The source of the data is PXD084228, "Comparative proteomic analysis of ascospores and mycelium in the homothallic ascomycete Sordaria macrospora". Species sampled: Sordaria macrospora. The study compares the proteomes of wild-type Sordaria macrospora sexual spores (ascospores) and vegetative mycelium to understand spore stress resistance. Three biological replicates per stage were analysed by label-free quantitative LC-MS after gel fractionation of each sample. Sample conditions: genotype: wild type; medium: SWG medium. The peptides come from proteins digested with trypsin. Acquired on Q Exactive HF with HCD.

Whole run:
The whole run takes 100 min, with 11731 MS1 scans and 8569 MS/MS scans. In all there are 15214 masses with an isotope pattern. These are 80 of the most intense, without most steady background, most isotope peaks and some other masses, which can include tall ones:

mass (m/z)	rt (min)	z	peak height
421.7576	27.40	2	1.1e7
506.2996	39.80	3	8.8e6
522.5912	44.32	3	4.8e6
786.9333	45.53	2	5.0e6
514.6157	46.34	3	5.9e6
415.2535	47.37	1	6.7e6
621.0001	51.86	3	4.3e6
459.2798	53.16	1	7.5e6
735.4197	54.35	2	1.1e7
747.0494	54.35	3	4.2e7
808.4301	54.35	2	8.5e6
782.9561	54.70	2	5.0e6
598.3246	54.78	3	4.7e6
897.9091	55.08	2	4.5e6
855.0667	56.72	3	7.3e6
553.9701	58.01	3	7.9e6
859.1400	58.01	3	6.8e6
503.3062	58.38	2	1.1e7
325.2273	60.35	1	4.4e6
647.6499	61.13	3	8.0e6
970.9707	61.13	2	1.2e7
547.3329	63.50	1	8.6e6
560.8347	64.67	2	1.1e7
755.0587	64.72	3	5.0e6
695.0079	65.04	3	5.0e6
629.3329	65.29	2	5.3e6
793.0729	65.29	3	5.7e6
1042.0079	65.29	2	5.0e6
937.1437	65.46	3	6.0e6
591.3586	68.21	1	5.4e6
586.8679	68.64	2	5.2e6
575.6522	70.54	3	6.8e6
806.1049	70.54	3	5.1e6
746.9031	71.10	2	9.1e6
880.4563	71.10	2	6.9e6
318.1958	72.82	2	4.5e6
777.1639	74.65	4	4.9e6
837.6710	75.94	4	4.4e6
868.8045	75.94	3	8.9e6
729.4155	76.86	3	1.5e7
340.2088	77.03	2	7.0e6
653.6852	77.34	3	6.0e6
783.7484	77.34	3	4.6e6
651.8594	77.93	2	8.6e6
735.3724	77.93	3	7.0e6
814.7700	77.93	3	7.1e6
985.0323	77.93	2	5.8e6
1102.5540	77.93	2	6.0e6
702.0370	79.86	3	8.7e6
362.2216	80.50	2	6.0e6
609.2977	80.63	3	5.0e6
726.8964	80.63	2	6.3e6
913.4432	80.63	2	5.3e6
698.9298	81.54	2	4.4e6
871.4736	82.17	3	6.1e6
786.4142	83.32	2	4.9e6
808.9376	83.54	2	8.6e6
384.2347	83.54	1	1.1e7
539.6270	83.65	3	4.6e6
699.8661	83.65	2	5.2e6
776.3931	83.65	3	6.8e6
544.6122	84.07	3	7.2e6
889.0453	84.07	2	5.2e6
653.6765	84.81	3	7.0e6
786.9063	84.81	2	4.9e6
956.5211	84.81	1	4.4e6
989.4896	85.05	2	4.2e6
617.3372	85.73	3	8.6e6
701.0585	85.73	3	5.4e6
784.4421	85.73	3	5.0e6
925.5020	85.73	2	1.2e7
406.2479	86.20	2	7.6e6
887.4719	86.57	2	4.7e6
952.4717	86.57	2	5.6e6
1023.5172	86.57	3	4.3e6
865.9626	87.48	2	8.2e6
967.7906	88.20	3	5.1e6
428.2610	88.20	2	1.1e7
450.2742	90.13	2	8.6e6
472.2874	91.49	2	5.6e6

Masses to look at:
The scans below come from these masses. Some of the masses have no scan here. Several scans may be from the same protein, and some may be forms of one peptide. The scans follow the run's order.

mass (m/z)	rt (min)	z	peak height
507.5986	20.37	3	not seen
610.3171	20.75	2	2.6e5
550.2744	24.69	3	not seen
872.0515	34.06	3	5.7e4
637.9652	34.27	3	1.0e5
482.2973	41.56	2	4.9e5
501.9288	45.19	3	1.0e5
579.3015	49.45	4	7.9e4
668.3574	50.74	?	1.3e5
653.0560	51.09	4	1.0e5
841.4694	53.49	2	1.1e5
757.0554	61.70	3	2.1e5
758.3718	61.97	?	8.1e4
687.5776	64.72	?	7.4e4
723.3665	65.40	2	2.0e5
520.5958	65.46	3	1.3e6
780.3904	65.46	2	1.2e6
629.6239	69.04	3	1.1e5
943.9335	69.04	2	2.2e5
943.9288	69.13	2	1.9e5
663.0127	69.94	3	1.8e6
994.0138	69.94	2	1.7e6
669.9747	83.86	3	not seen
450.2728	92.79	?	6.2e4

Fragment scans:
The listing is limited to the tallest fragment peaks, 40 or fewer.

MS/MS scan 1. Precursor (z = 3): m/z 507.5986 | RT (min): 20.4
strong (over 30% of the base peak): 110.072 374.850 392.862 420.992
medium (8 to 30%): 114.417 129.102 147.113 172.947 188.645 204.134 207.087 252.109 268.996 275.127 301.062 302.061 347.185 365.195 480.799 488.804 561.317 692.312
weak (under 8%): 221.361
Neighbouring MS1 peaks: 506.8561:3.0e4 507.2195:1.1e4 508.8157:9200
Top hit: HNILTLHSSANEGK, good
Source protein: Phosphoenolpyruvate carboxykinase (ATP) (SMACR_00695, A0A8S8ZZC0)
Peak identities:
110.072,imm(H)
129.102,y1-H2O
147.113,y1
204.134,y2
252.109,b2
347.185,b3-H2O
365.195,b3
561.317,b5-H2O

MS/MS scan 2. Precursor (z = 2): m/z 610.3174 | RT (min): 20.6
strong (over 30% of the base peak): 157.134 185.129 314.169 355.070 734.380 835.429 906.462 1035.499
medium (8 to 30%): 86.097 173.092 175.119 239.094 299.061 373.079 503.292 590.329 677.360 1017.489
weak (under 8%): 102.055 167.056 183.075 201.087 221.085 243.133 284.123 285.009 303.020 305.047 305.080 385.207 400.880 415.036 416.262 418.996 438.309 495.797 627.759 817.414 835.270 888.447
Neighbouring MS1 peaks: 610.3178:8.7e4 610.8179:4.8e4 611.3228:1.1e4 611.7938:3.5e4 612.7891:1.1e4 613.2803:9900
Top hit: ALEATGSSSGAIR, firm
Source protein: Peptidyl-prolyl cis-trans isomerase (SMACR_01404, A0A8S8ZUD7)
Peak identities:
86.097,imm(L/I)
102.055,imm(E)
157.134,a2
173.092,int. AT
175.119,y1
183.075,int. EA-H2O
185.129,b2
201.087,int. EA
243.133,int. LE
314.169,b3
385.207,b4
416.262,y4
503.292,y5
590.329,y6
677.360,y7
734.380,y8
817.414,y9-H2O
835.429,y9
888.447,y10-H2O
906.462,y10
1017.489,y11-H2O
1035.499,y11

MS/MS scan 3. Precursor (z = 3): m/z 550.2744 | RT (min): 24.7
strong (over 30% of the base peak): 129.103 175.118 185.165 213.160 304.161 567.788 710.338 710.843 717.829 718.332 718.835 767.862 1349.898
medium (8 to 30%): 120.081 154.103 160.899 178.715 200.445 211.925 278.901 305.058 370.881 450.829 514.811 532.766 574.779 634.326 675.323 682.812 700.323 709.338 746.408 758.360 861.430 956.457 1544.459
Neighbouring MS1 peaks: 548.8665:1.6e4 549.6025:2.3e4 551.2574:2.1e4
Top hit: none found

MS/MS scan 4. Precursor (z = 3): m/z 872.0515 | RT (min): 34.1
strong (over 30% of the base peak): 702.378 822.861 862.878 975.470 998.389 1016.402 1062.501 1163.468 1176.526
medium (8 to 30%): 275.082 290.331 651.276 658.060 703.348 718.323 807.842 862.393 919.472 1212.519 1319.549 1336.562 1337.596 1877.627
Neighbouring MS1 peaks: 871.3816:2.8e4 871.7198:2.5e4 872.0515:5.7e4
Top hit: ASGGM[Oxidation]HDASSVFIC[Carbamidomethyl]NSGSEANEAGIK via the M+2 peak, good
Source protein: acetylornithine transaminase (SMACR_04149, A0A8S8ZNZ3)
Peak identities:
702.378,y7
975.470,y10
998.389,b11-H2O
1016.402,b11
1062.501,y11
1163.468,b12
1176.526,y12
1319.549,y13-NH3
1336.562,y13

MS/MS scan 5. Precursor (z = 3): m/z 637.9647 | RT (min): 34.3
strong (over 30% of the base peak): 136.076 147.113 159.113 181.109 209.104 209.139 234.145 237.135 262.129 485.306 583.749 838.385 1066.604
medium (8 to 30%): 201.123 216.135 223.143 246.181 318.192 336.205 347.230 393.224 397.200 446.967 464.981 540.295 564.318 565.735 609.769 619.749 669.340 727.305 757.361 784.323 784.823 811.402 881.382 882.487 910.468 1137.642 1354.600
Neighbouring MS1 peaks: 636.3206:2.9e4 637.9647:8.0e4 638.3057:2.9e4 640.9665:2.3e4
Top hit: HVVFGEVADDQSM[Oxidation]NVVK with a sodium ion in place of a proton (+21.982 Da) (unlocalised), good
Source protein: Peptidyl-prolyl cis-trans isomerase (SMACR_01404, A0A8S8ZUD7)
Peak identities:
147.113,y1
209.139,a2
237.135,b2
246.181,y2
318.192,b3-H2O
336.205,b3
540.295,b5
669.340,b6
727.305,b13^2
784.323,b14^2
784.823,b14^2 13C
838.385,y15^2
1354.600,y12-H2O

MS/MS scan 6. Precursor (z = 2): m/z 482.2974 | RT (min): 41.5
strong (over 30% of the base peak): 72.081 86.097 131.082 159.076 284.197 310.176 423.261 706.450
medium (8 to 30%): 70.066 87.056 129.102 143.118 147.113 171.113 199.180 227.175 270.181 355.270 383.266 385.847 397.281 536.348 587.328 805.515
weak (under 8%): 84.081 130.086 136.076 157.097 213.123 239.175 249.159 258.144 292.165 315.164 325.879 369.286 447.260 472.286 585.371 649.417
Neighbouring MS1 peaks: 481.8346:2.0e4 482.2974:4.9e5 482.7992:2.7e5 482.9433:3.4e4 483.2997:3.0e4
Top hit: SAVGIIIYK, firm
Source protein: Uncharacterized protein (SMACR_05393, A0A8S8ZQY0)
Peak identities:
72.081,imm(V)
84.081,imm(K-NH3)
86.097,imm(L/I)
129.102,y1-H2O
130.086,y1-NH3
131.082,a2
136.076,imm(Y)
143.118,int. AV-CO
147.113,y1
157.097,int. VG
159.076,b2
171.113,int. AV
199.180,int. II-CO
227.175,int. II
258.144,b3
270.181,int. VGI
284.197,int. GII
292.165,y2-H2O
310.176,y2
315.164,b4
383.266,int. VGII
397.281,int. GIII
423.261,y3
536.348,y4
649.417,y5
706.450,y6
805.515,y7

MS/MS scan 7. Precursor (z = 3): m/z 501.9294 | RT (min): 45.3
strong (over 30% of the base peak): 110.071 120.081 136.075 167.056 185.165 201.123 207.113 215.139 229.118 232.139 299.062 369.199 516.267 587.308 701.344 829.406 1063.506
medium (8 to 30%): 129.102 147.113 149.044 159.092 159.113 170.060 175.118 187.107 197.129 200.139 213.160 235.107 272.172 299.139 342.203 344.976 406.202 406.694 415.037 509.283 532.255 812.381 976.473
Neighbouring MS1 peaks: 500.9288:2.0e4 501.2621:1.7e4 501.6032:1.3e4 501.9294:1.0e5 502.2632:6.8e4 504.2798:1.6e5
Top hit: VEIVSFQNAFHGR, firm
Source protein: acetylornithine transaminase (SMACR_04149, A0A8S8ZNZ3)
Peak identities:
110.071,imm(H)
120.081,imm(F)
159.113,int. VS-CO
175.118,y1
185.165,int. IV-CO
187.107,int. VS
201.123,a2
207.113,int. SF-CO
213.160,int. IV
229.118,b2
232.139,y2
235.107,int. SF
342.203,b3
369.199,y3
406.694,y7-NH3^2
516.267,y4
532.255,y9^2
587.308,y5
701.344,y6
812.381,y7-NH3
829.406,y7
976.473,y8
1063.506,y9

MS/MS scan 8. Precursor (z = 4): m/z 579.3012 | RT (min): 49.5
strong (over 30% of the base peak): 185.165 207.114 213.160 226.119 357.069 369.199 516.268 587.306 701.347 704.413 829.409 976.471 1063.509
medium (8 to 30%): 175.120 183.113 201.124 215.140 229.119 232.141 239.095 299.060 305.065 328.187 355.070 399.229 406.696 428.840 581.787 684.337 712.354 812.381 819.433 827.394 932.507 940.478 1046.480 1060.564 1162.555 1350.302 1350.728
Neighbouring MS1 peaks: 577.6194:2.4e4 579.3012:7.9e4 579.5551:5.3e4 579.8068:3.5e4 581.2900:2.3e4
Relative to scan 7, this peptide measures about 810.41 Da heavier. The peaks in common include scan 7's y2, y3, y4, y5, y6, y7, y8 and y9.
Top hit: VLDPSGNKVEIVSFQNAFHGR, firm
Source protein: acetylornithine transaminase (SMACR_04149, A0A8S8ZNZ3)
Peak identities:
175.120,y1
185.165,a2
201.124,int. LD-CO
213.160,b2
229.119,int. LD
232.141,y2
328.187,b3
369.199,y3
406.696,y7-NH3^2
516.268,y4
581.787,y10^2
587.306,y5
701.347,y6
812.381,y7-NH3
829.409,y7
976.471,y8
1046.480,y9-NH3
1063.509,y9

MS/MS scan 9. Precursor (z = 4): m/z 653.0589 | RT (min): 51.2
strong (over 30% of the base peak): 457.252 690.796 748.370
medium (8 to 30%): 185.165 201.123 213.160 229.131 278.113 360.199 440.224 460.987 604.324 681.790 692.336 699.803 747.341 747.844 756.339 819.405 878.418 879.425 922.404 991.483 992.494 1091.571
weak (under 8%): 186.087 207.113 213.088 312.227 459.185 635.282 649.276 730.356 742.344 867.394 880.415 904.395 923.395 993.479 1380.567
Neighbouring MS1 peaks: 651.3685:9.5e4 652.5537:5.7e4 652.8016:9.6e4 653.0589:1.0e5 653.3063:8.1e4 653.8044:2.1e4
Top hit: EELEHFHPDYTIYNAGSFPANR via the M+2 peak, good
Source protein: Phosphoenolpyruvate carboxykinase (ATP) (SMACR_00695, A0A8S8ZZC0)
Peak identities:
186.087,int. NA
213.088,int. PD
229.131,y4^2
278.113,int. YN
360.199,y3
440.224,y4-NH3
457.252,y4
604.324,y5
649.276,b10^2
690.796,b11-H2O^2
699.803,b11^2
730.356,y7-H2O
747.341,b12-H2O^2
747.844,b12-H2O^2 13C
748.370,y7
756.339,b12^2
819.405,y8
904.395,b7-H2O
922.404,b7
1380.567,b11-H2O

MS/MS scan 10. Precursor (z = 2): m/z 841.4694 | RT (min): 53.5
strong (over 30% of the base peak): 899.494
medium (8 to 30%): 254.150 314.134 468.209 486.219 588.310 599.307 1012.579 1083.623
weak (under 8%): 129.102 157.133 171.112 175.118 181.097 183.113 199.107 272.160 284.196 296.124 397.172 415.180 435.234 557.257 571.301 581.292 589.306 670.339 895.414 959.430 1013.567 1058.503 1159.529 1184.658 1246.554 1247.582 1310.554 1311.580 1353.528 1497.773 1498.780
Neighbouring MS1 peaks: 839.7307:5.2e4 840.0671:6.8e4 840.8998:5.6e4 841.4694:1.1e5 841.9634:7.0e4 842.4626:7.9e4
Top hit: AIPTDTAIPTIPSAASR, good
Source protein: Acetolactate synthase (SMACR_01814, A0A8S9A3I5)
Peak identities:
157.133,a2
171.112,int. PT-CO
175.118,y1
181.097,int. PT-H2O
199.107,int. PT
296.124,int. PTD-H2O
314.134,int. PTD
415.180,int. PTDT
486.219,int. PTDTA
581.292,b6-H2O
588.310,y6
599.307,b6
670.339,b7
899.494,y9
1012.579,y10
1083.623,y11
1184.658,y12
1497.773,y15
1498.780,y15 13C

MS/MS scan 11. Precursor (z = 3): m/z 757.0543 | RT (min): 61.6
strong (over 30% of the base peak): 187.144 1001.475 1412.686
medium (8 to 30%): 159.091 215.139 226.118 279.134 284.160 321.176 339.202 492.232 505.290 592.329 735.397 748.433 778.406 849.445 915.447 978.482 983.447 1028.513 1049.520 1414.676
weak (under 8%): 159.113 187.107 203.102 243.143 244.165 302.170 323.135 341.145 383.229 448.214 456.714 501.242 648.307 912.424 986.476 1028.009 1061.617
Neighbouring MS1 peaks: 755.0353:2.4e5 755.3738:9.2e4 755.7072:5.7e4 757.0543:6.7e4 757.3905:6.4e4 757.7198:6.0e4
Top hit: TISVVDNKPETVAPVAYETTI plus a sodium ion in place of a proton (+21.982 Da), site not determined, tentative
Source protein: Uncharacterized protein (SMACR_05393, A0A8S8ZQY0), if the peptide is right
Peak identities:
187.144,a2
215.139,b2
284.160,b3-H2O
302.170,b3
339.202,int. APVA
383.229,b4-H2O
915.447,y8
986.476,y9
1028.009,y19^2
1412.686,y13

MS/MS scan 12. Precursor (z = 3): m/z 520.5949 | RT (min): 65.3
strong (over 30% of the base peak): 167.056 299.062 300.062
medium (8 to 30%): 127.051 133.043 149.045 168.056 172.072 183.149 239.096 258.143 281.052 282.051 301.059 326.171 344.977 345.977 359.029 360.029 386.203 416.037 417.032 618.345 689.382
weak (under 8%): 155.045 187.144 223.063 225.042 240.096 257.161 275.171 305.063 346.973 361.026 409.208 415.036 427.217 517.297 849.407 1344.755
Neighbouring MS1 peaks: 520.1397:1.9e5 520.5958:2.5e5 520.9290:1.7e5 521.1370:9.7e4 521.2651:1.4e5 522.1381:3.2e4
Top hit: GNPLDTLC[Carbamidomethyl]ATLEQK, good
Source protein: Saccharopine dehydrogenase [NADP(+), L-glutamate-forming] (SMACR_02595, A0A8S9A061)
Peak identities:
133.043,imm(C(cam))
155.045,b2-NH3
172.072,b2
257.161,y2-H2O
258.143,y2-NH3
275.171,y2
386.203,y3-H2O
517.297,y4
618.345,y5
689.382,y6
849.407,y7

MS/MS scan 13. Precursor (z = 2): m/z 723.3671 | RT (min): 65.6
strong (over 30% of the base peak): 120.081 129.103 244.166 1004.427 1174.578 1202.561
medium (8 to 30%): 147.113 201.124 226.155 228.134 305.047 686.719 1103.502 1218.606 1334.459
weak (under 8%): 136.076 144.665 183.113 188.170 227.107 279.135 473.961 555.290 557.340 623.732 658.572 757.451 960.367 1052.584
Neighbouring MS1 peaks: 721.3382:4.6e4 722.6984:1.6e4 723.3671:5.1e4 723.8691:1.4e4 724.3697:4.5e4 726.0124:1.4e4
Top hit: INFTLYDDVVPK + a sodium ion in place of a proton (+21.982 Da) (site open), good
Source protein: Peptidyl-prolyl cis-trans isomerase (SMACR_01404, A0A8S8ZUD7)
Peak identities:
120.081,imm(F)
129.103,y1-H2O
136.076,imm(Y)
147.113,y1
226.155,y2-H2O
228.134,b2
244.166,y2
557.340,y5
1004.427,b8
1103.502,b9
1174.578,a10
1202.561,b10
1218.606,y10

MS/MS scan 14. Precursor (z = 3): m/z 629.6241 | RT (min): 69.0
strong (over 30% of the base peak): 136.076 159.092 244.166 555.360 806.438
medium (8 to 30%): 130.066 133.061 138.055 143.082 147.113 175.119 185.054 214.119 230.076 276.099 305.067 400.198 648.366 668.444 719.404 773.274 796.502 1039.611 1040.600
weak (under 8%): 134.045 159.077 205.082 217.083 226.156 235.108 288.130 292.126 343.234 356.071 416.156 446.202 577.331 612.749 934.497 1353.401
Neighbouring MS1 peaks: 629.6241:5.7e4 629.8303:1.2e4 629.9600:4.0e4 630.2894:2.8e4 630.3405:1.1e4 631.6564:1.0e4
Top hit: DNWSSEAYQSAASFVPK, firm
Source protein: Methyltransferase domain-containing protein (SMACR_01627, A0A8S9A0M5)
Peak identities:
136.076,imm(Y)
143.082,int. AA
147.113,y1
159.077,int. SA
159.092,imm(W)
217.083,int. SE
226.156,y2-H2O
230.076,b2
235.108,int. AY
244.166,y2
292.126,int. YQ
343.234,y3
416.156,b3
577.331,y5
648.366,y6
719.404,y7
773.274,b7-NH3
806.438,y8
934.497,y9

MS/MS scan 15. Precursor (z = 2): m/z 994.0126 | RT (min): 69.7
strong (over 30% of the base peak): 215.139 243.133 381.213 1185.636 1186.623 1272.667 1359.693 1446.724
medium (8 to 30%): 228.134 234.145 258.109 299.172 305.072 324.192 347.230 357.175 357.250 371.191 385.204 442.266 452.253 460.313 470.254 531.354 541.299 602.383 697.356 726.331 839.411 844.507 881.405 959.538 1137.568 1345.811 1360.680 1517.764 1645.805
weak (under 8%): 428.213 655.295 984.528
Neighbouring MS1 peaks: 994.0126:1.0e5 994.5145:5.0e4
Top hit: EIVGAASSSPEDLEAAILSK, firm
Source protein: Saccharopine dehydrogenase [NADP(+), L-glutamate-forming] (SMACR_02595, A0A8S9A061)
Peak identities:
215.139,a2
228.134,int. VGA
234.145,y2
243.133,b2
299.172,int. VGAA
324.192,b3-H2O
347.230,y3
381.213,b4-H2O
385.204,int. LEAA
442.266,a5
452.253,b5-H2O
460.313,y4
470.254,b5
531.354,y5
541.299,b6
602.383,y6
655.295,int. PEDLEA
697.356,b8-H2O
844.507,y8
959.538,y9
1185.636,y11
1272.667,y12
1359.693,y13
1446.724,y14
1517.764,y15
1645.805,y17

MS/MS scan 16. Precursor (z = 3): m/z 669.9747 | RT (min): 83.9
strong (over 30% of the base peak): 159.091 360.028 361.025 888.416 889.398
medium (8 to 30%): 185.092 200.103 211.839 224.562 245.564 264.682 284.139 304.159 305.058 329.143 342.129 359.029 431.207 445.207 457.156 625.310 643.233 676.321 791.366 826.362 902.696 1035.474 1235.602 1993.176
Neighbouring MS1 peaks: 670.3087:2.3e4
Top hit: AQEVDPWFFPDEDWVK, good
Source protein: Methyltransferase domain-containing protein (SMACR_01627, A0A8S9A0M5)
Peak identities:
159.091,imm(W)
200.103,b2
329.143,b3
342.129,int. PDE
431.207,int. PWF
457.156,int. PDED
643.233,int. PDEDW
676.321,y5
791.366,y6
826.362,b7
888.416,y7
1035.474,y8

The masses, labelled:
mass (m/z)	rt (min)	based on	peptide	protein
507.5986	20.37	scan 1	HNILTLHSSANEGK	Phosphoenolpyruvate carboxykinase (ATP) (A0A8S8ZZC0)
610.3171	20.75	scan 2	ALEATGSSSGAIR	Peptidyl-prolyl cis-trans isomerase (A0A8S8ZUD7)
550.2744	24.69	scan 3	not assigned	-
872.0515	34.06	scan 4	ASGGM[Oxidation]HDASSVFIC[Carbamidomethyl]NSGSEANEAGIK via the M+2 peak	acetylornithine transaminase (A0A8S8ZNZ3)
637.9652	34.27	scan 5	HVVFGEVADDQSM[Oxidation]NVVK, carrying a sodium ion in place of a proton (+21.982 Da) at an undetermined site	Peptidyl-prolyl cis-trans isomerase (A0A8S8ZUD7)
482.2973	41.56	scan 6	SAVGIIIYK	Uncharacterized protein (A0A8S8ZQY0)
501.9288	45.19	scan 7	VEIVSFQNAFHGR	acetylornithine transaminase (A0A8S8ZNZ3)
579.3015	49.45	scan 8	VLDPSGNKVEIVSFQNAFHGR	acetylornithine transaminase (A0A8S8ZNZ3)
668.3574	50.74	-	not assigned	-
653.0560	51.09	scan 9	EELEHFHPDYTIYNAGSFPANR via the M+2 peak	Phosphoenolpyruvate carboxykinase (ATP) (A0A8S8ZZC0)
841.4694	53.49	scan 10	AIPTDTAIPTIPSAASR	Acetolactate synthase (A0A8S9A3I5)
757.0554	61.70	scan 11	TISVVDNKPETVAPVAYETTI with a sodium ion in place of a proton (+21.982 Da); the site is not settled (only a guess)	Uncharacterized protein (A0A8S8ZQY0), if the peptide is right
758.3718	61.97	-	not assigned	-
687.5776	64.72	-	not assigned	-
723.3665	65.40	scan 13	INFTLYDDVVPK with a sodium ion in place of a proton (+21.982 Da) (unlocalised)	Peptidyl-prolyl cis-trans isomerase (A0A8S8ZUD7)
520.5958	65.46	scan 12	GNPLDTLC[Carbamidomethyl]ATLEQK	Saccharopine dehydrogenase [NADP(+), L-glutamate-forming] (A0A8S9A061)
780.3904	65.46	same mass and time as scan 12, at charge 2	GNPLDTLC[Carbamidomethyl]ATLEQK	Saccharopine dehydrogenase [NADP(+), L-glutamate-forming] (A0A8S9A061)
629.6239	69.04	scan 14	DNWSSEAYQSAASFVPK	Methyltransferase domain-containing protein (A0A8S9A0M5)
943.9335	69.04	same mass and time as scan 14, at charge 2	DNWSSEAYQSAASFVPK	Methyltransferase domain-containing protein (A0A8S9A0M5)
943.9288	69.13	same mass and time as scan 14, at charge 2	DNWSSEAYQSAASFVPK	Methyltransferase domain-containing protein (A0A8S9A0M5)
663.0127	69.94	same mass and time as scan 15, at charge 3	EIVGAASSSPEDLEAAILSK	Saccharopine dehydrogenase [NADP(+), L-glutamate-forming] (A0A8S9A061)
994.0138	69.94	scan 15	EIVGAASSSPEDLEAAILSK	Saccharopine dehydrogenase [NADP(+), L-glutamate-forming] (A0A8S9A061)
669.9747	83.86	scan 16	AQEVDPWFFPDEDWVK	Methyltransferase domain-containing protein (A0A8S9A0M5)
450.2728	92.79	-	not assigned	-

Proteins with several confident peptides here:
- Scans 1 and 9: 2 peptides of Phosphoenolpyruvate carboxykinase (ATP) (SMACR_00695, A0A8S8ZZC0). These scans cover residues 196-217 and 264-277 of its 584 residues.
- Scans 2, 5 and 13: 3 peptides of Peptidyl-prolyl cis-trans isomerase (SMACR_01404, A0A8S8ZUD7). These scans cover residues 75-86 and 181-210 of its 223 residues.
- Scans 4, 7 and 8: 3 peptides of acetylornithine transaminase (SMACR_04149, A0A8S8ZNZ3). These scans cover residues 142-167 and 175-195 of its 457 residues.
- Scans 12 and 15: 2 peptides of Saccharopine dehydrogenase [NADP(+), L-glutamate-forming] (SMACR_02595, A0A8S9A061). These scans cover residues 277-296 and 327-340 of its 440 residues.
- Scans 14 and 16: 2 peptides of Methyltransferase domain-containing protein (SMACR_01627, A0A8S9A0M5). These scans cover residues 8-24 and 180-195 of its 281 residues.